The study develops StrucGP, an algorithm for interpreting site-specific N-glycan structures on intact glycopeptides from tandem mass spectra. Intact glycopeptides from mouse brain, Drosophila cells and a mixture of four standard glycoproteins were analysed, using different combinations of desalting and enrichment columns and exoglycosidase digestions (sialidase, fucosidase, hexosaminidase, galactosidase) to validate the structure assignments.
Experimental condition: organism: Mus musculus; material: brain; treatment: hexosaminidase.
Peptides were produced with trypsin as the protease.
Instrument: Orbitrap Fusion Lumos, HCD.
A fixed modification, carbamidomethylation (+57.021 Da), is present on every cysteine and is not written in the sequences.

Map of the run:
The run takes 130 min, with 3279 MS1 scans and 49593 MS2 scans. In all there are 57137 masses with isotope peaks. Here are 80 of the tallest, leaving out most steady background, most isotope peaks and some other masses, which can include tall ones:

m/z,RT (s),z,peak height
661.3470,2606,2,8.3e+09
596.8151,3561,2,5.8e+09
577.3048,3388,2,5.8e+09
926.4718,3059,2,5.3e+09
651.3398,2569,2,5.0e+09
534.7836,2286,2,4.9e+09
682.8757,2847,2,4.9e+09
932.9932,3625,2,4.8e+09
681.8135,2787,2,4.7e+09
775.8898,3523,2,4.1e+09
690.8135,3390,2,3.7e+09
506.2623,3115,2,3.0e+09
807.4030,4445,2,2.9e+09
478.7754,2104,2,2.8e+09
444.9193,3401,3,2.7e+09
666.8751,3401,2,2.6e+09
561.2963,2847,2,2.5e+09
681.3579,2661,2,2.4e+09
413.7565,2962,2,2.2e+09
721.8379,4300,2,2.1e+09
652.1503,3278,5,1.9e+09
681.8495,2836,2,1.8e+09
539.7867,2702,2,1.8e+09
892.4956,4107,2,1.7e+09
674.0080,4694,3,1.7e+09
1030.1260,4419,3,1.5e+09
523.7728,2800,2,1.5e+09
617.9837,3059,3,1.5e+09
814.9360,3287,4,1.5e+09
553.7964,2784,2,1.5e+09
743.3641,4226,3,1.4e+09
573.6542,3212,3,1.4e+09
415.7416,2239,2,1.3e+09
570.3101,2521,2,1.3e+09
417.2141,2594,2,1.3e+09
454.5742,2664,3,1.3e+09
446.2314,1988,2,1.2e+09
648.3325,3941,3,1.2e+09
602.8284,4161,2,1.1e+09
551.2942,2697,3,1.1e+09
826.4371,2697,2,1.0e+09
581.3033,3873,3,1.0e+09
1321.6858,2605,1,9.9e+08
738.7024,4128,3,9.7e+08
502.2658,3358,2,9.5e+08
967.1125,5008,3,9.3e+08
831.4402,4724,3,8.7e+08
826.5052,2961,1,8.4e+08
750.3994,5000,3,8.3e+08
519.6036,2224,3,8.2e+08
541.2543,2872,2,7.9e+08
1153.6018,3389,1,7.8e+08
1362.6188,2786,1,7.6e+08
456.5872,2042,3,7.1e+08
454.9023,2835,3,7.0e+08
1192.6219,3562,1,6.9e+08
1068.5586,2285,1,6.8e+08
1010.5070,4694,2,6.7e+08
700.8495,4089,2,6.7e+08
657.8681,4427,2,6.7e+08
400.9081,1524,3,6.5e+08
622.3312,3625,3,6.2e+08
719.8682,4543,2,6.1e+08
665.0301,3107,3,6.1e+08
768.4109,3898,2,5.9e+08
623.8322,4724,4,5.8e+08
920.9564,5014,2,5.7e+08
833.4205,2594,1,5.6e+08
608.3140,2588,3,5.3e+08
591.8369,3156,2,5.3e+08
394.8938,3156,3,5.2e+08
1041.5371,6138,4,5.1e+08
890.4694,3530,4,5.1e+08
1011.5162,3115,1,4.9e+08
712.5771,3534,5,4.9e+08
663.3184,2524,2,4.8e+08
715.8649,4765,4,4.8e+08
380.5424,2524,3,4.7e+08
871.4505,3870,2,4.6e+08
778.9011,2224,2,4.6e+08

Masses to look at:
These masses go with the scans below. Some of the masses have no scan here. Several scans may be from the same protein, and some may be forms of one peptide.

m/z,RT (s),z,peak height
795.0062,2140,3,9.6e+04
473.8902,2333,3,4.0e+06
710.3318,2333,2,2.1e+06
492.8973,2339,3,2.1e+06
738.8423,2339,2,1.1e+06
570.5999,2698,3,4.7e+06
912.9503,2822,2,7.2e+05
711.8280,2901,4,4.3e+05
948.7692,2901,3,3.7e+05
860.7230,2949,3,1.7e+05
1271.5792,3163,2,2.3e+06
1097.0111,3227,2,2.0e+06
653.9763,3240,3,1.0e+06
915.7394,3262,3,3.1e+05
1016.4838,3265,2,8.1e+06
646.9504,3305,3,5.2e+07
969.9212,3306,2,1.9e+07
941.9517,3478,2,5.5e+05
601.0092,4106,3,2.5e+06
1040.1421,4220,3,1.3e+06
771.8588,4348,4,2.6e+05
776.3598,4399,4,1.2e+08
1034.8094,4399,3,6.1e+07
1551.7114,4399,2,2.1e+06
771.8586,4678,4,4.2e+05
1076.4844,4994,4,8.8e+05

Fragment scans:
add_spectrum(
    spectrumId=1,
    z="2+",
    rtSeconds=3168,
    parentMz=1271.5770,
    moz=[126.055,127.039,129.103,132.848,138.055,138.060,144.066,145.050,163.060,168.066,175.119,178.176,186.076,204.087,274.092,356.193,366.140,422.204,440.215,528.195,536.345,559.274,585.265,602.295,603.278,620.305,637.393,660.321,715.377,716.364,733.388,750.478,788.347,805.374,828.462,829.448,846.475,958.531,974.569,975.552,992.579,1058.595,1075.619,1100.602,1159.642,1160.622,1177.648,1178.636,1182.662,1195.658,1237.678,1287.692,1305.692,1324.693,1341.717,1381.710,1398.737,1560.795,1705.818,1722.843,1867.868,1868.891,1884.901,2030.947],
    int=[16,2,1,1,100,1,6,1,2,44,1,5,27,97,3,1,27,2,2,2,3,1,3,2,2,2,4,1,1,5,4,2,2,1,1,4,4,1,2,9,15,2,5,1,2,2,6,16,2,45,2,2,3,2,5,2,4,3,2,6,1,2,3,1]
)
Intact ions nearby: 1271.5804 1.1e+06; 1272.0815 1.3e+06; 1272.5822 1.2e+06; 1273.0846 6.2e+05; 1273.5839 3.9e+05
Best match: QNITYLLK carrying about 1550 Da of N-glycan of unsettled composition, probability 90%
Protein: Oligodendrocyte-myelin glycoprotein (Omg, Q63912)
Matched peaks: 138.055 (oxonium HexNAc fragment) | 204.087 (oxonium HexNAc) | 1195.658 (Y1) | 168.066 (oxonium HexNAc-2H2O) | 366.140 (oxonium HexHexNAc) | 186.076 (oxonium HexNAc-H2O) | 992.579 (Y0) | 144.066 (oxonium HexNAc fragment) | 1722.843 (Y4) | 716.364 (b6-NH3) | 1341.717 (Y1+Fuc) | 1398.737 (Y2) | 637.393 (y5) | 733.388 (b6) | 829.448 (b7-NH3) | 846.475 (b7) | 1884.901 (Y5) | 536.345 (y4) | 1560.795 (Y3) | 603.278 (b5-NH3) | 750.478 (y6) | 528.195 (oxonium Hex2HexNAc) | 620.305 (b5) | 602.295 (b5-H2O) | 440.215 (b4-NH3) | 129.103 (y1-H2O) | 715.377 (b6-H2O) | 828.462 (b7-H2O) | 356.193 (b3)

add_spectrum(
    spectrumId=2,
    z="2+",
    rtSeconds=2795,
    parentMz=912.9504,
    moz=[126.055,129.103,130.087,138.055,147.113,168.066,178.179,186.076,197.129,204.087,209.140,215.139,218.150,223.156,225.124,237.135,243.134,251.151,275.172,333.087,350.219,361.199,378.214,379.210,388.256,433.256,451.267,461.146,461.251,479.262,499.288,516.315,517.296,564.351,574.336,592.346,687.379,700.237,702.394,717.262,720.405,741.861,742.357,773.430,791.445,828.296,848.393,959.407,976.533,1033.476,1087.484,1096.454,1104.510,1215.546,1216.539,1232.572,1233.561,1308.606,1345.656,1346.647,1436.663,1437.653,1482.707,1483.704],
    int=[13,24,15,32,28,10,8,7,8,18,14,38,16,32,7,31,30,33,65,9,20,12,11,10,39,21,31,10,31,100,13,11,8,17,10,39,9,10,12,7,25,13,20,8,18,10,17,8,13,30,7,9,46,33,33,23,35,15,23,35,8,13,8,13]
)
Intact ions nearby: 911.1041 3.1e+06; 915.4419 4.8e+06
Best match: EIVHIQAGQ(+0.98)CGNQIGAK isolated at M+1, probability 55%; else EIVHIQAGQCGNQ(+0.98)IGAK isolated at M+1, probability 35%
Protein: Tubulin beta-2A chain (Tubb2a, Q7TMM9) (or a close relative)
Matched peaks, assuming the first: 479.262 (b4) | 275.172 (y3) | 1104.510 (y11) | 388.256 (y4) | 592.346 (b5) | 215.139 (a2) | 251.151 (int HI) | 1216.539 (y12-NH3 M+1) | 1215.546 (y12-NH3) | 223.156 (int HI-CO) | 451.267 (a4) | 461.251 (b4-H2O) | 237.135 (int VH) | 1033.476 (y10) | 243.134 (b2) | 147.113 (y1) | 720.405 (b6) | 129.103 (y1-H2O) | 1345.656 (y13) | 1232.572 (y12) | 742.357 (y14 2+ M+1) | 350.219 (int IVH) | 791.445 (b7) | 564.351 (a5) | 218.150 (y2) | 1308.606 (b12) | 130.087 (y1-NH3) | 209.140 (int VH-CO) | 499.288 (y5-NH3) | 1483.704 (y14 M+1) | 741.861 (y14 2+) | 702.394 (b6-H2O) | 516.315 (y5) | 379.210 (int HIQ) | 574.336 (b5-H2O) | 461.146 (int Q(+0.98)CGN) | 687.379 (y7) | 773.430 (b7-H2O) | 1436.663 (b13) | 1482.707 (y14) | 1087.484 (y11-NH3) | 225.124 (b2-H2O)

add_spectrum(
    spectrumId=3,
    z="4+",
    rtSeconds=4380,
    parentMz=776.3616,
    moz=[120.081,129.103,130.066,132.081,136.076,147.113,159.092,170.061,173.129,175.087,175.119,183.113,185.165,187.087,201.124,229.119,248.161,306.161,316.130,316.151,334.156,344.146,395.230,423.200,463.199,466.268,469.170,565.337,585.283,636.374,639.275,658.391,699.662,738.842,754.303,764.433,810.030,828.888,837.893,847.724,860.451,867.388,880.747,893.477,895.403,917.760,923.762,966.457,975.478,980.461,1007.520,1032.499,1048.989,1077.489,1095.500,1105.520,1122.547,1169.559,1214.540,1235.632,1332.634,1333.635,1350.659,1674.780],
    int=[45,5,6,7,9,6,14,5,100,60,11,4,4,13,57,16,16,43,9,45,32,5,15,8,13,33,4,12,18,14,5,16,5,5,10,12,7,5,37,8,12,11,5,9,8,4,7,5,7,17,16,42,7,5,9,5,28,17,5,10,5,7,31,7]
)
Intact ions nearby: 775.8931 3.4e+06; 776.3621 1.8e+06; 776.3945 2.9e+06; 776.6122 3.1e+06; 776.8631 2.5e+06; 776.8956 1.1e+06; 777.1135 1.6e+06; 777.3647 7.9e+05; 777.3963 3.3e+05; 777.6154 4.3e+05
Best match: FWEVISDEHGIDPTGSYHGDSDLQLER, probability 99%
Protein: Tubulin beta-2A chain (Tubb2a, Q7TMM9) (or a close relative)
Matched peaks: 120.081 (F immonium) | 306.161 (a2) | 1032.499 (y9) | 837.893 (y15 2+) | 334.156 (b2) | 585.283 (y10 2+) | 980.461 (y18 2+) | 1169.559 (y10) | 658.391 (y5) | 159.092 (W immonium) | 463.199 (b3) | 860.451 (y7) | 175.119 (y1) | 136.076 (Y immonium) | 423.200 (int HGID) | 895.403 (y16 2+) | 847.724 (y23 3+) | 975.478 (y8) | 1674.780 (y15) | 923.762 (y25 3+) | 1048.989 (y19 2+) | 810.030 (y22 3+) | 1333.635 (y11 M+1) | 1332.634 (y11) | 738.842 (y13 2+) | 1214.540 (y22 2+) | 699.662 (y19 3+) | 880.747 (y24 3+) | 828.888 (y15-H2O 2+) | 469.170 (int SDEH)
Further peaks fit a co-eluting peptide: TVDLDNEQAVAFTK, 2+, precursor 775.89. Ions: 147.113 (y1) | 201.124 (b2) | 248.161 (y2) | 316.151 (b3) | 395.230 (y3) | 466.268 (y4) | 565.337 (y5) | 636.374 (y6) | 764.433 (y7) | 893.477 (y8) | 1007.520 (y9) | 1122.547 (y10) | 1235.632 (y11) | 1350.659 (y12)

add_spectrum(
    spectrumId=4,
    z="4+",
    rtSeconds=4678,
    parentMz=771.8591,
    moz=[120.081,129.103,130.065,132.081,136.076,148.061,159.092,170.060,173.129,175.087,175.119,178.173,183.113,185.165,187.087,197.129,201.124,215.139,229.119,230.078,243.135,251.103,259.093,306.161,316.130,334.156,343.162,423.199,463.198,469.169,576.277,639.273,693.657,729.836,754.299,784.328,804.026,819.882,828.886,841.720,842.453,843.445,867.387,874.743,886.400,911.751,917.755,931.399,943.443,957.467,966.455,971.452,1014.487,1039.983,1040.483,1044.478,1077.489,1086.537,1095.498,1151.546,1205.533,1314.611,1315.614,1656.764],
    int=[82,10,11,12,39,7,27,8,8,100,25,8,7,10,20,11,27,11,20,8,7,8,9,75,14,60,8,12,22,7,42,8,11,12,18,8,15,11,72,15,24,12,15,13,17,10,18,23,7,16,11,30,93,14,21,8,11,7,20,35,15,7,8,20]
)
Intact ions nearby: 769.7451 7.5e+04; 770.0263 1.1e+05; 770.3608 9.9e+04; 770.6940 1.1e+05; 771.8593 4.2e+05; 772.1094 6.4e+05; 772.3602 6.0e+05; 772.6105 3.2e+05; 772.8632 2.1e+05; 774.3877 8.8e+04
Against scan 3, this peptide measures about 18.01 Da lighter. Recurring here: scan 3's b2, b3 and y1. Shifted by that mass, divided by the ion's charge: that scan's y8 to 957.467, y9 to 1014.487, y10 to 1151.546, y10 2+ to 576.277, y11 to 1314.611.
Best match: FWEVISDEHGIDPTGSYHGDSD(-18.01)LQLER, probability 55%; else FWEVISDEHGIDPTGSYHGDS(-18.01)DLQLER, probability 15%; else FWEVISDEHGIDPTGSYHGDSDLQLE(-18.01)R, probability 10%; else FWEVISDEHGIDPTGSYHGD(-18.01)SDLQLER, probability 5%
These differ only in where the modification sits.
Protein: Tubulin beta-2A chain (Tubb2a, Q7TMM9) (or a close relative)
Matched peaks, assuming the first: 1014.487 (y9) | 120.081 (F immonium) | 306.161 (a2) | 828.886 (y15 2+) | 334.156 (b2) | 576.277 (y10 2+) | 136.076 (Y immonium) | 1151.546 (y10) | 971.452 (y18 2+) | 159.092 (W immonium) | 201.124 (int IS) | 175.119 (y1) | 463.198 (b3) | 1040.483 (y19 2+ M+1) | 1656.764 (y15) | 229.119 (int EV) | 1095.498 (y20-H2O 2+) | 917.755 (y25 3+) | 886.400 (y16 2+) | 957.467 (y8) | 1205.533 (y22 2+) | 841.720 (y23 3+) | 804.026 (y22 3+) | 1039.983 (y19 2+) | 316.130 (int WE) | 874.743 (y24 3+) | 423.199 (int HGID) | 729.836 (y13 2+) | 693.657 (y19 3+) | 819.882 (y15-H2O 2+) | 215.139 (int LE-CO) | 251.103 (int SY) | 173.129 (int IS-CO) | 343.162 (int PTGS) | 1315.614 (y11 M+1) | 1314.611 (y11) | 469.169 (int SDEH) | 183.113 (int IS-H2O) | 243.135 (int LE)

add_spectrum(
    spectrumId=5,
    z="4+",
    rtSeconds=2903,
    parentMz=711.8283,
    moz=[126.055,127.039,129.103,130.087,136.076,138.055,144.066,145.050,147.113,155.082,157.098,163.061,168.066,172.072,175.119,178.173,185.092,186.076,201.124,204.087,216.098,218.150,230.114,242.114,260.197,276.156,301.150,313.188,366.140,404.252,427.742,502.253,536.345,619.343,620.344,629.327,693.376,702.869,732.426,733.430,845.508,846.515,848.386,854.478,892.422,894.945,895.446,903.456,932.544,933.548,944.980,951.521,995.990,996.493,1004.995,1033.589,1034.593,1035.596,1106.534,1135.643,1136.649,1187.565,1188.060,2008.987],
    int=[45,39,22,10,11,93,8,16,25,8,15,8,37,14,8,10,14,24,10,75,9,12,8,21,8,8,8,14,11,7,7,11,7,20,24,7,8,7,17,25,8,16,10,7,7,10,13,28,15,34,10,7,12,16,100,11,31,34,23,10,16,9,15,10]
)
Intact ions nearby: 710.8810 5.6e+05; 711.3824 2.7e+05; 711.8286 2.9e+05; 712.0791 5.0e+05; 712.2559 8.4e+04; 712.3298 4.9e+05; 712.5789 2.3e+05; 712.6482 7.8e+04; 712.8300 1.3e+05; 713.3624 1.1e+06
Best match: WSCDHKQNITYLLK with an N-glycan of about 1038 Da, composition not settled, probability 90%
Protein: Oligodendrocyte-myelin glycoprotein (Omg, Q63912)
Matched peaks: 1004.995 (Y1 2+) | 138.055 (oxonium HexNAc fragment) | 204.087 (oxonium HexNAc) | 168.066 (oxonium HexNAc-2H2O) | 903.456 (Y0 2+) | 147.113 (y1) | 186.076 (oxonium HexNAc-H2O) | 1106.534 (Y2 2+) | 129.103 (y1-H2O) | 846.515 (y7-H2O) | 1188.060 (Y3 2+ M+1) | 366.140 (oxonium HexHexNAc) | 136.076 (Y immonium) | 130.087 (y1-NH3) | 2008.987 (Y1) | 1187.565 (Y3 2+) | 144.066 (oxonium HexNAc fragment) | 260.197 (y2) | 536.345 (y4)

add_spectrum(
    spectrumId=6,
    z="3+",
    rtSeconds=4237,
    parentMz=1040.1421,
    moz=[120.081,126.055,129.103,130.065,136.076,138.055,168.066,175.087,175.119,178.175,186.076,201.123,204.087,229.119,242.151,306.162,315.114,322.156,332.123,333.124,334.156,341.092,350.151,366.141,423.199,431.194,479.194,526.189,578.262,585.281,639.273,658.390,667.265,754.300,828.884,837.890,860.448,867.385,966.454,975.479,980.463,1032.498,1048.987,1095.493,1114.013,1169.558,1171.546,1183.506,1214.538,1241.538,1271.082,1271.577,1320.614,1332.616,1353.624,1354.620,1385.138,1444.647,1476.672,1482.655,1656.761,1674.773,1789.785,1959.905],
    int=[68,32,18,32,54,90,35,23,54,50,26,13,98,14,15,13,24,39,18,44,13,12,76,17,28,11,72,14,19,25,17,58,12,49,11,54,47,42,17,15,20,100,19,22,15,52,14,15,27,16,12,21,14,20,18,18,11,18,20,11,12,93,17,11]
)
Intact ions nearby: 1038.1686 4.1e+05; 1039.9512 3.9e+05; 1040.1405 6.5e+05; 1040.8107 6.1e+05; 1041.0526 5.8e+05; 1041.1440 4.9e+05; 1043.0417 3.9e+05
Against scan 3, this peptide measures about 15.99 Da heavier. Recurring here: scan 3's y10, y10 2+, y11, y15, y15 2+, y18 2+, y19 2+ and y22 2+. Shifted by that mass: that scan's b2 to 350.151, b3 to 479.194.
Best match: FW(+15.99)EVISDEHGIDPTGSYHGDSDLQLER, probability 75%
Protein: Tubulin beta-2A chain (Tubb2a, Q7TMM9) (or a close relative), if the peptide is right
Matched peaks: 1032.498 (y9) | 1674.773 (y15) | 350.151 (b2) | 479.194 (b3) | 120.081 (F immonium) | 658.390 (y5) | 136.076 (Y immonium) | 837.890 (y15 2+) | 175.119 (y1) | 1169.558 (y10) | 860.448 (y7) | 322.156 (a2) | 423.199 (int HGID) | 1214.538 (y22 2+) | 585.281 (y10 2+) | 1271.577 (y23 2+ M+1) | 1476.672 (y13) | 980.463 (y18 2+) | 1332.616 (y11) | 578.262 (b4) | 1048.987 (y19 2+) | 1444.647 (b12) | 332.123 (int W(+15.99)E) | 975.479 (y8) | 242.151 (int LQ) | 229.119 (int EV) | 1320.614 (y24 2+) | 201.123 (int IS) | 1656.761 (y15-H2O) | 1271.082 (y23 2+) | 828.884 (y15-H2O 2+) | 1959.905 (y18) | 431.194 (int W(+15.99)EV) | 1385.138 (y25 2+)

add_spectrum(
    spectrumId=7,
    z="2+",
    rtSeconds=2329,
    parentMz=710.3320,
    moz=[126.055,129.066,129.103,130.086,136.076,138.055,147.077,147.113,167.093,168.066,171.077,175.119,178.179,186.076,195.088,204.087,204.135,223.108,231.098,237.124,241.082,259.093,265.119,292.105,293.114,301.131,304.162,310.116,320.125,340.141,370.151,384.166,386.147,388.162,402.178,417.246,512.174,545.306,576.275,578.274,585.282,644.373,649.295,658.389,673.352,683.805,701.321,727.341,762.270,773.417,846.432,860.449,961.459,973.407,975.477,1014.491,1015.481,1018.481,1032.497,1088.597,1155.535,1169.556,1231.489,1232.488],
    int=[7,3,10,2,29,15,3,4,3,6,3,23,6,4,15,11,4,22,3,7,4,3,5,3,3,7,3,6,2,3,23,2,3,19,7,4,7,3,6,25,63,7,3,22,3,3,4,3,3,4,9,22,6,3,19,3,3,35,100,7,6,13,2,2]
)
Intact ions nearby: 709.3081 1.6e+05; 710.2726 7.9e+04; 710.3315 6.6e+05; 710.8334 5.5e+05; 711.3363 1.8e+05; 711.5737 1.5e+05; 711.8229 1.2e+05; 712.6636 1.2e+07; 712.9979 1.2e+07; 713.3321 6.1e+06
Relative to scan 3, the neutral mass is about 1682.77 Da lighter. Recurring here: that scan's y1, y5, y7, y8, y9, y10 and y10 2+.
Best match: SYHGDSDLQLER, probability 99%
Protein: Tubulin beta-2A chain (Tubb2a, Q7TMM9) (or a close relative)
Matched peaks: 1032.497 (y9) | 585.282 (y10 2+) | 136.076 (Y immonium) | 175.119 (y1) | 370.151 (b3-H2O) | 658.389 (y5) | 860.449 (y7) | 223.108 (a2) | 388.162 (b3) | 975.477 (y8) | 195.088 (int HG) | 1169.556 (y10) | 301.131 (int YH) | 576.275 (y10-H2O 2+) | 310.116 (int HGD) | 417.246 (y3) | 701.321 (precursor-H2O 2+) | 773.417 (y6) | 1014.491 (y9-H2O) | 762.270 (b7) | 545.306 (y4) | 167.093 (int HG-CO) | 304.162 (y2)

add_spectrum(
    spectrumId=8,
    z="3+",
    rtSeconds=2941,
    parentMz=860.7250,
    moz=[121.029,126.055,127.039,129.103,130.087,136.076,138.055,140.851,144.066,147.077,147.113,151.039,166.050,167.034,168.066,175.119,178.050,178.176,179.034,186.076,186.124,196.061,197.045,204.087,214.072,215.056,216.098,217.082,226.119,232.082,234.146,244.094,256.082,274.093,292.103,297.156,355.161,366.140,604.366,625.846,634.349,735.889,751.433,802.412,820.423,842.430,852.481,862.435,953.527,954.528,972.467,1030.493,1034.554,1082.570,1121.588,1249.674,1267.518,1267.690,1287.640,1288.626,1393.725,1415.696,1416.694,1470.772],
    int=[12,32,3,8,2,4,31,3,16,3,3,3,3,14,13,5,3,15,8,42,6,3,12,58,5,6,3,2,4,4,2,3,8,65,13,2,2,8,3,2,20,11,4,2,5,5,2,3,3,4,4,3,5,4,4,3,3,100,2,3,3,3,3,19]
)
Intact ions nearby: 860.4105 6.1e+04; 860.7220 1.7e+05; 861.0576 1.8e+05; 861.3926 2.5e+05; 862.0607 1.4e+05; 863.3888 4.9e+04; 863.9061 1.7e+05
Best match: GKETTFGVTLSK, carrying O-linked sugar of composition HexNAc2Hex2NeuAc2 (+1312.455 Da) at an undetermined site, probability 90%
Protein: Oligodendrocyte-myelin glycoprotein (Omg, Q63912)
Matched peaks: 1267.690 (Y0) | 274.093 (oxonium NeuAc-H2O) | 204.087 (oxonium HexNAc) | 186.076 (oxonium HexNAc-H2O) | 138.055 (oxonium HexNAc fragment) | 634.349 (Y0 2+) | 1470.772 (Y1) | 144.066 (oxonium HexNAc fragment) | 292.103 (oxonium NeuAc) | 168.066 (oxonium HexNAc-2H2O) | 735.889 (Y1 2+) | 129.103 (y1-H2O) | 366.140 (oxonium HexHexNAc) | 186.124 (b2) | 820.423 (b8) | 1034.554 (b10) | 1121.588 (b11) | 954.528 (y9 M+1) | 1082.570 (y10) | 751.433 (y7) | 953.527 (y9) | 604.366 (y6) | 147.113 (y1) | 852.481 (y8) | 802.412 (b8-H2O) | 297.156 (b3-H2O) | 234.146 (y2) | 130.087 (y1-NH3)

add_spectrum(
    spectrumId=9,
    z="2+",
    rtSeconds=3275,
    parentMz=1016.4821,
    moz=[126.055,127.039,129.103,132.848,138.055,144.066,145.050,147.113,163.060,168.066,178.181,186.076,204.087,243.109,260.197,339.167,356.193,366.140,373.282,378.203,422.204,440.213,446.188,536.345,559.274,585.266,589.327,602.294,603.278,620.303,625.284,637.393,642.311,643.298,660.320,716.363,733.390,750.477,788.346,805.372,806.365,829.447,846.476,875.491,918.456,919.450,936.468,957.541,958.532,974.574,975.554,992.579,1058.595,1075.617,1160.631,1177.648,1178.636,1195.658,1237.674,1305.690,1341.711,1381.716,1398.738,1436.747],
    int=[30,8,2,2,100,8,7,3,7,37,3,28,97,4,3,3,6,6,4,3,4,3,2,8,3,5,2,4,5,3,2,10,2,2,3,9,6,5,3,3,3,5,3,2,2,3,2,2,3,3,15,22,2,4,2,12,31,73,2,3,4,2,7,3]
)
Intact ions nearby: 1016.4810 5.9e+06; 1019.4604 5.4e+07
Best match: QN(+1038.38)ITYLLK isolated at M+1, probability 90%
Protein: Oligodendrocyte-myelin glycoprotein (Omg, Q63912)
Matched peaks: 138.055 (oxonium HexNAc fragment) | 204.087 (oxonium HexNAc) | 1195.658 (Y1) | 168.066 (oxonium HexNAc-2H2O) | 186.076 (oxonium HexNAc-H2O) | 992.579 (Y0) | 637.393 (y5) | 716.363 (b6-NH3) | 536.345 (y4) | 144.066 (oxonium HexNAc fragment) | 1398.738 (Y2) | 366.140 (oxonium HexHexNAc) | 356.193 (b3) | 733.390 (b6) | 750.477 (y6) | 603.278 (b5-NH3) | 829.447 (b7-NH3) | 1341.711 (Y1+Fuc) | 373.282 (y3) | 243.109 (b2) | 602.294 (b5-H2O) | 846.476 (b7) | 378.203 (int ITY) | 260.197 (y2) | 620.303 (b5) | 440.213 (b4-NH3) | 147.113 (y1) | 339.167 (b3-NH3) | 129.103 (y1-H2O)

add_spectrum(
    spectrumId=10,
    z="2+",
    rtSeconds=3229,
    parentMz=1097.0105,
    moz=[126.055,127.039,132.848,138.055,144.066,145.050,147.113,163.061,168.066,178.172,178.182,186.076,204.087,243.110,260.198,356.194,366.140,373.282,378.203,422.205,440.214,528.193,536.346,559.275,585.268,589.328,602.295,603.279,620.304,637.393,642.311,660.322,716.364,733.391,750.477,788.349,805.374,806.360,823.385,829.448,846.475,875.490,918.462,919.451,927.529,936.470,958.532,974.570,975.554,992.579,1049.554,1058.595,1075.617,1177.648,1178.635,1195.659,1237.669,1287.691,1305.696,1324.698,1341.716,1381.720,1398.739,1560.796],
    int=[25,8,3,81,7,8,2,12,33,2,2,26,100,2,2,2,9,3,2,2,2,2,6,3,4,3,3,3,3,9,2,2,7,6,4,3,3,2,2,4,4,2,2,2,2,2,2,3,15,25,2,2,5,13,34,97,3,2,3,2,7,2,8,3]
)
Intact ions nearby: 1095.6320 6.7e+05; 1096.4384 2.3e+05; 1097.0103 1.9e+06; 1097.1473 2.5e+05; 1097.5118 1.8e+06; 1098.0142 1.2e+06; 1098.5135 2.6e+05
Best match: QN(+1200.43)ITYLLK, probability 90%
Protein: Oligodendrocyte-myelin glycoprotein (Omg, Q63912)
Matched peaks: 204.087 (oxonium HexNAc) | 1195.659 (Y1) | 138.055 (oxonium HexNAc fragment) | 168.066 (oxonium HexNAc-2H2O) | 186.076 (oxonium HexNAc-H2O) | 992.579 (Y0) | 637.393 (y5) | 366.140 (oxonium HexHexNAc) | 1398.739 (Y2) | 1341.716 (Y1+Fuc) | 716.364 (b6-NH3) | 144.066 (oxonium HexNAc fragment) | 536.346 (y4) | 733.391 (b6) | 829.448 (b7-NH3) | 750.477 (y6) | 846.475 (b7) | 603.279 (b5-NH3) | 602.295 (b5-H2O) | 373.282 (y3) | 620.304 (b5) | 1560.796 (Y3) | 440.214 (b4-NH3) | 260.198 (y2) | 147.113 (y1) | 378.203 (int ITY) | 243.110 (b2) | 356.194 (b3) | 528.193 (oxonium Hex2HexNAc)

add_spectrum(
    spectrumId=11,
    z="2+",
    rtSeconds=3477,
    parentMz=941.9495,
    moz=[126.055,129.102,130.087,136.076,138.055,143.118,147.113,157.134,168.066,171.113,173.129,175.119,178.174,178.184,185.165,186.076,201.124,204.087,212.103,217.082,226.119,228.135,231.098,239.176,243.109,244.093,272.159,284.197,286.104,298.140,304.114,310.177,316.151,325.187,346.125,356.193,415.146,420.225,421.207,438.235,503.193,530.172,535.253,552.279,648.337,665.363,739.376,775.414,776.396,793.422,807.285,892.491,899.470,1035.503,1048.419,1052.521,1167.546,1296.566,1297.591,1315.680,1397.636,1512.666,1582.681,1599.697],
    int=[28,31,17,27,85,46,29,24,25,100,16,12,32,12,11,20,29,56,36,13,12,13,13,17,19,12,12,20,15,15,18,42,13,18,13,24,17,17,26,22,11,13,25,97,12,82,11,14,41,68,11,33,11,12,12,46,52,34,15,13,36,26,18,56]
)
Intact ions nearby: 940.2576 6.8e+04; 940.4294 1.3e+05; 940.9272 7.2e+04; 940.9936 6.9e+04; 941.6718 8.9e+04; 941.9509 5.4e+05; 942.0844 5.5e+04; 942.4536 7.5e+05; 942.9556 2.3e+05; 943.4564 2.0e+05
Best match: VAISDTEDCVQLNQYK, probability 99%
Protein: Calcium/calmodulin-dependent protein kinase kinase 1 (Camkk1, Q8VBY2)
Matched peaks: 171.113 (b2) | 552.279 (y4) | 665.363 (y5) | 793.422 (y6) | 1599.697 (y13) | 1167.546 (y9) | 1052.521 (y8) | 143.118 (a2) | 310.177 (y2) | 776.396 (y6-NH3) | 1397.636 (y11) | 892.491 (y7) | 129.102 (y1-H2O) | 201.124 (int IS) | 147.113 (y1) | 136.076 (Y immonium) | 1512.666 (y12) | 421.207 (y3-NH3) | 535.253 (y4-NH3) | 356.193 (int QLN) | 438.235 (y3) | 284.197 (b3) | 243.109 (int NQ) | 1582.681 (y13-NH3) | 304.114 (int SDT) | 420.225 (y3-H2O) | 130.087 (y1-NH3) | 173.129 (int IS-CO) | 286.104 (int SDT-H2O) | 298.140 (int ISD-H2O) | 228.135 (int VQ) | 217.082 (int DT) | 231.098 (int TE) | 346.125 (int DTE) | 316.151 (int ISD) | 648.337 (y5-NH3) | 1035.503 (y8-NH3) | 272.159 (int AIS) | 503.193 (int DCVQ)

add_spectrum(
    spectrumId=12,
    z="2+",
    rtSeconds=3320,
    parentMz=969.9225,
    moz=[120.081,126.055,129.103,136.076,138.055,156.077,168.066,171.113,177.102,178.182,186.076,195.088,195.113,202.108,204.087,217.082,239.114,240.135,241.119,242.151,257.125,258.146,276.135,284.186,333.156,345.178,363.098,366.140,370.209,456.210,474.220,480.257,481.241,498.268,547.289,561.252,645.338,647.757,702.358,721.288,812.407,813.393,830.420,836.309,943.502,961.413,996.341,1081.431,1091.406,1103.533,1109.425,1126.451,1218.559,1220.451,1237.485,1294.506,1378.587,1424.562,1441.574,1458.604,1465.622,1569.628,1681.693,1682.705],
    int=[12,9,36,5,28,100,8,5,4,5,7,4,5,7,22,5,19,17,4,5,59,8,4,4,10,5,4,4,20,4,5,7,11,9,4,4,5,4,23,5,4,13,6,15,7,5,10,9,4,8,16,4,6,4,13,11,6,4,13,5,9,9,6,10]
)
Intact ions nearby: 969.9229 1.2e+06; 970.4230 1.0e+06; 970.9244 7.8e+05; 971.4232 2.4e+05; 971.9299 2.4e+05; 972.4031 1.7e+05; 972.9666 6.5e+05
Best match: KESESCDCLQGFQLTH, probability 99%
Protein: Tubulin beta-2A chain (Tubb2a, Q7TMM9) (or a close relative)
Matched peaks: 156.077 (y1) | 257.125 (y2) | 702.358 (y6) | 370.209 (y3) | 239.114 (y2-H2O) | 240.135 (b2-H2O) | 1109.425 (b9) | 836.309 (b7) | 1237.485 (b10) | 813.393 (y7-NH3) | 1441.574 (b12) | 120.081 (F immonium) | 481.241 (y4-NH3) | 1294.506 (b11) | 333.156 (int QGF) | 1682.705 (b14) | 996.341 (b8) | 1465.622 (y12) | 498.268 (y4) | 1081.431 (a9) | 1569.628 (b13) | 258.146 (b2) | 1103.533 (y9) | 480.257 (y4-H2O) | 943.502 (y8) | 1681.693 (y14) | 1218.559 (y10) | 1378.587 (y11) | 830.420 (y7) | 721.288 (b6) | 645.338 (y5) | 345.178 (b3) | 217.082 (int ES) | 242.151 (int LQ) | 961.413 (precursor-NH3 2+) | 474.220 (b4) | 276.135 (int FQ) | 561.252 (b5) | 456.210 (b4-H2O) | 647.757 (b11 2+) | 363.098 (int SCD) | 812.407 (y7-H2O) | 1220.451 (b10-NH3) | 1091.406 (b9-H2O) | 241.119 (b2-NH3)

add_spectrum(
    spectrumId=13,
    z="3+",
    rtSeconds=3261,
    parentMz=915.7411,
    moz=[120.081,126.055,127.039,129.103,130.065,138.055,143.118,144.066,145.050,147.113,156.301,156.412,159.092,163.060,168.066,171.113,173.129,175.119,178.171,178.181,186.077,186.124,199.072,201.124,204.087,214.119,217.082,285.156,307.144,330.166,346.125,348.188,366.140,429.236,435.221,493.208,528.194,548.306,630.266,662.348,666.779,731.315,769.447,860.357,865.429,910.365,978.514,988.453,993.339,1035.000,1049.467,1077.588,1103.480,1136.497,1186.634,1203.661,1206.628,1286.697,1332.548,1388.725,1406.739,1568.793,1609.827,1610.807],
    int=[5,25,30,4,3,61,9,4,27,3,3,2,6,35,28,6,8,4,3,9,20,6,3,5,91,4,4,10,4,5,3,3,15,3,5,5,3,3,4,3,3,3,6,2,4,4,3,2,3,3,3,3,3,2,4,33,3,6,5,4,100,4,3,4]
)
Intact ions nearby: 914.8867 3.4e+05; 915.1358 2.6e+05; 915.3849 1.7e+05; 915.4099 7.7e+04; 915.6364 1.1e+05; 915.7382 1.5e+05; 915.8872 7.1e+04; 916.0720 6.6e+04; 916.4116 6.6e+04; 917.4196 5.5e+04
Best match: SLEVLN(+1540.53)LSSNK isolated at M+1, probability 90%
Protein: Oligodendrocyte-myelin glycoprotein (Omg, Q63912)
Matched peaks: 1406.739 (Y1) | 204.087 (oxonium HexNAc) | 138.055 (oxonium HexNAc fragment) | 1203.661 (Y0) | 168.066 (oxonium HexNAc-2H2O) | 186.077 (oxonium HexNAc-H2O) | 366.140 (oxonium HexHexNAc) | 173.129 (a2) | 769.447 (b7) | 330.166 (b3) | 201.124 (b2) | 435.221 (y4) | 129.103 (y1-H2O) | 144.066 (oxonium HexNAc fragment) | 429.236 (b4) | 348.188 (y3) | 147.113 (y1) | 662.348 (y6) | 1609.827 (Y2) | 548.306 (y5) | 528.194 (oxonium Hex2HexNAc)

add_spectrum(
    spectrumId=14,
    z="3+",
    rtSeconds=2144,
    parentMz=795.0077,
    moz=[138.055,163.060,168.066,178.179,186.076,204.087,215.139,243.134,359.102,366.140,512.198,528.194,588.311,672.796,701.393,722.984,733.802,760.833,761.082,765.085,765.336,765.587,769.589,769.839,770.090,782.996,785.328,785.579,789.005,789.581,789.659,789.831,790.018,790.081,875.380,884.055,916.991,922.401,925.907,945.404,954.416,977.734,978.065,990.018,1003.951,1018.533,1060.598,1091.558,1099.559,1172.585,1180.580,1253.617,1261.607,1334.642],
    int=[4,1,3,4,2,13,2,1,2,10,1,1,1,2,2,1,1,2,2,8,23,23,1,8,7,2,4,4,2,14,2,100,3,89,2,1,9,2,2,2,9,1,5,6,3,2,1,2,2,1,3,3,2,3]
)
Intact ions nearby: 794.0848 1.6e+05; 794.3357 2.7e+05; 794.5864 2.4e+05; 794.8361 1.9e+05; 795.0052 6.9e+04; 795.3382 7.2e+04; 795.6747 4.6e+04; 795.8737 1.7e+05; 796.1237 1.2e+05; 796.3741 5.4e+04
Best match: ESCVGTSVQTSSVGTSCHPDCK, probability 60%
Protein: KN motif and ankyrin repeat domains 1 (Kank1, E9Q238), if the peptide is right
Matched peaks: 954.416 (y18 2+) | 1003.951 (y19 2+) | 875.380 (y16 2+) | 945.404 (y18-H2O 2+) | 359.102 (b3-H2O) | 925.907 (y17 2+) | 789.005 (precursor-H2O 3+)

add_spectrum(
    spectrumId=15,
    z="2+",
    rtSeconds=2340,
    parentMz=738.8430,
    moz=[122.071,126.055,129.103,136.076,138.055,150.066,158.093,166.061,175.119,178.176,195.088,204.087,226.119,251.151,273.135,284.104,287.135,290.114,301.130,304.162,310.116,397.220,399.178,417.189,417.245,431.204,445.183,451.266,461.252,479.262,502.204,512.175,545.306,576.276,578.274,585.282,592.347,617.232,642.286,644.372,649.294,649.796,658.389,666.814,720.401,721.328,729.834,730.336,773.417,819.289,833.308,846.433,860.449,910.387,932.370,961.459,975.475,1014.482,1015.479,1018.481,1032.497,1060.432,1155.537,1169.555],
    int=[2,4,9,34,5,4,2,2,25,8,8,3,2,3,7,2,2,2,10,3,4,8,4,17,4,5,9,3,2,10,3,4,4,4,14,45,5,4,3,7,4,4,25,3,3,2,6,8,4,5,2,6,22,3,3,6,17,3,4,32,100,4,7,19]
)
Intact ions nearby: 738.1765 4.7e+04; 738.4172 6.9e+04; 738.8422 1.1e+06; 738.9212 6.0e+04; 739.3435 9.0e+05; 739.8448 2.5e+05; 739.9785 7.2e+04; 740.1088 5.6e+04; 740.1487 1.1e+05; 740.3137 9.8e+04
Relative to scan 7, this peptide measures about 57.02 Da heavier. Shared peaks include that scan's y4, y5, y6, y7, y8, y9, y10 and y10 2+. Shifted by that mass: that scan's b3 to 445.183 (b4 here), b7 to 819.289 (b8 here).
Best match: GSYHGDSDLQLER, probability 99%
Protein: Tubulin beta-2A chain (Tubb2a, Q7TMM9) (or a close relative)
Matched peaks: 1032.497 (y9) | 585.282 (y10 2+) | 136.076 (Y immonium) | 175.119 (y1) | 658.389 (y5) | 860.449 (y7) | 1169.555 (y10) | 975.475 (y8) | 417.189 (a4) | 301.130 (int YH) | 445.183 (b4) | 730.336 (precursor-H2O 2+ M+1) | 195.088 (int HG) | 273.135 (int YH-CO) | 729.834 (precursor-H2O 2+) | 819.289 (b8) | 417.245 (y3) | 310.116 (int HGD) | 773.417 (y6) | 545.306 (y4) | 1015.479 (y9-NH3) | 1060.432 (b10) | 617.232 (b6) | 576.276 (y10-H2O 2+) | 666.814 (y11 2+) | 502.204 (b5) | 304.162 (y2) | 1014.482 (y9-H2O) | 932.370 (b9) | 287.135 (y2-NH3) | 290.114 (b3-H2O) | 158.093 (y1-NH3)

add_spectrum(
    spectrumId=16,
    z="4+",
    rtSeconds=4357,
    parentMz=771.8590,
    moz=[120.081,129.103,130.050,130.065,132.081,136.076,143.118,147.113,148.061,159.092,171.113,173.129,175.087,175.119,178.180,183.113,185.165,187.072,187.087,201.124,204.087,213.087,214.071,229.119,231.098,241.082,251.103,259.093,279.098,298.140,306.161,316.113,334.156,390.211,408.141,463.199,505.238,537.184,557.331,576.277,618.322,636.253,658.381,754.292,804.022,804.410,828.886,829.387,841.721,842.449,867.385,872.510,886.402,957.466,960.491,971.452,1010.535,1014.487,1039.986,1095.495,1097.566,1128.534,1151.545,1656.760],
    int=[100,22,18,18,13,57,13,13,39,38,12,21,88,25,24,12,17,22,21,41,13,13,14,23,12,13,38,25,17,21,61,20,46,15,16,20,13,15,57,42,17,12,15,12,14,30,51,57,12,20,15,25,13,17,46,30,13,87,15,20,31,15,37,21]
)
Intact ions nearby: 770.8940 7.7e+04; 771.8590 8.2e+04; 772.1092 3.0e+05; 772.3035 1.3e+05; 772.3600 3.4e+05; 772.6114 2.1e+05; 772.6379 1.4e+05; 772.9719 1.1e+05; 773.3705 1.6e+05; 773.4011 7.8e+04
Compared with scan 3, the neutral mass is about 18.01 Da lighter. Recurring here: that scan's b2, b3 and y1. Shifted by that mass, divided by the ion's charge: scan 3's y8 to 957.466, y9 to 1014.487, y10 to 1151.545, y10 2+ to 576.277, y15 to 1656.760.
Best match: FWEVISDEHGIDPTGSYHGDSD(-18.01)LQLER, probability 60%; else FWEVISDEHGIDPTGSYHGDS(-18.01)DLQLER, probability 20%; else FWEVISDEHGIDPTGSYHGD(-18.01)SDLQLER, probability 10%
These differ only in where the modification sits.
Protein: Tubulin beta-2A chain (Tubb2a, Q7TMM9) (or a close relative)
Matched peaks, assuming the first: 120.081 (F immonium) | 1014.487 (y9) | 306.161 (a2) | 829.387 (y15 2+ M+1) | 136.076 (Y immonium) | 828.886 (y15 2+) | 334.156 (b2) | 576.277 (y10 2+) | 201.124 (int IS) | 159.092 (W immonium) | 251.103 (int SY) | 1151.545 (y10) | 971.452 (y18 2+) | 175.119 (y1) | 229.119 (int EV) | 298.140 (int SD(-18.01)L) | 173.129 (int IS-CO) | 1656.760 (y15) | 463.199 (b3) | 1095.495 (y20-H2O 2+) | 957.466 (y8) | 1039.986 (y19 2+) | 804.022 (y22 3+) | 143.118 (int GI-CO) | 886.402 (y16 2+) | 213.087 (int DP) | 183.113 (int IS-H2O) | 841.721 (y23 3+) | 171.113 (int GI)

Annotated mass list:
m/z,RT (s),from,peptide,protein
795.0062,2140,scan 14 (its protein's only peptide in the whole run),ESCVGTSVQTSSVGTSCHPDCK (uncertain),"Kank1, if the peptide is right (rests on one peptide)"
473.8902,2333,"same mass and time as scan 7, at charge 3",SYHGDSDLQLER,Tubb2a (or a close relative)
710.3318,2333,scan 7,SYHGDSDLQLER,Tubb2a (or a close relative)
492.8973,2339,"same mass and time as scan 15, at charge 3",GSYHGDSDLQLER,Tubb2a (or a close relative)
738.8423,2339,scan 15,GSYHGDSDLQLER,Tubb2a (or a close relative)
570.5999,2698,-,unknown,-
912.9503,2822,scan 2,EIVHIQAGQ(+0.98)CGNQIGAK isolated at M+1 (uncertain),Tubb2a (or a close relative)
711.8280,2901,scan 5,"WSCDHKQNITYLLK with an N-glycan of about 1038 Da, composition not settled",Omg
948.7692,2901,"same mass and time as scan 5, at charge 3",WSCDHKQNITYLLK plus an N-glycan near 1038 Da; its composition is open,Omg
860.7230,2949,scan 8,GKETTFGVTLSK with O-linked sugar of composition HexNAc2Hex2NeuAc2 (+1312.455 Da) (unlocalised),Omg
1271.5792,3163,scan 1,QNITYLLK carrying about 1550 Da of N-glycan of unsettled composition,Omg
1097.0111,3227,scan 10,QN(+1200.43)ITYLLK,Omg
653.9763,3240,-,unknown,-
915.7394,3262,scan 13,SLEVLN(+1540.53)LSSNK isolated at M+1,Omg
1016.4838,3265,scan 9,QN(+1038.38)ITYLLK isolated at M+1,Omg
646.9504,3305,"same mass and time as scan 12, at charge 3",KESESCDCLQGFQLTH,Tubb2a (or a close relative)
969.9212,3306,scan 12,KESESCDCLQGFQLTH,Tubb2a (or a close relative)
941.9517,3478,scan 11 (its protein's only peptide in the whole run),VAISDTEDCVQLNQYK,Camkk1 (rests on one peptide)
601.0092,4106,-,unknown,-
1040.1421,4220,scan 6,FW(+15.99)EVISDEHGIDPTGSYHGDSDLQLER (uncertain),"Tubb2a (or a close relative), if the peptide is right"
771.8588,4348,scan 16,FWEVISDEHGIDPTGSYHGDSD(-18.01)LQLER (site uncertain),Tubb2a (or a close relative)
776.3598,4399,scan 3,FWEVISDEHGIDPTGSYHGDSDLQLER,Tubb2a (or a close relative)
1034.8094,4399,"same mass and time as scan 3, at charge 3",FWEVISDEHGIDPTGSYHGDSDLQLER,Tubb2a (or a close relative)
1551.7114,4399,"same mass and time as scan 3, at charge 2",FWEVISDEHGIDPTGSYHGDSDLQLER,Tubb2a (or a close relative)
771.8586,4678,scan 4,FWEVISDEHGIDPTGSYHGDSD(-18.01)LQLER (site uncertain),Tubb2a (or a close relative)
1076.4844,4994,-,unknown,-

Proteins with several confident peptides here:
- Scans 1, 5, 8, 9, 10 and 13: 4 peptides of Oligodendrocyte-myelin glycoprotein (Omg, Q63912). These scans cover residues 147-157, 227-240 and 309-320 of its 440 residues.
- Scans 2, 3, 4, 7, 12, 15 and 16: 5 peptides of Tubulin beta-2A chain (Tubb2a, Q7TMM9). These scans cover residues 3-46 and 122-137 of its 445 residues. Each could also come from a close relative. Scan 6 may belong here too.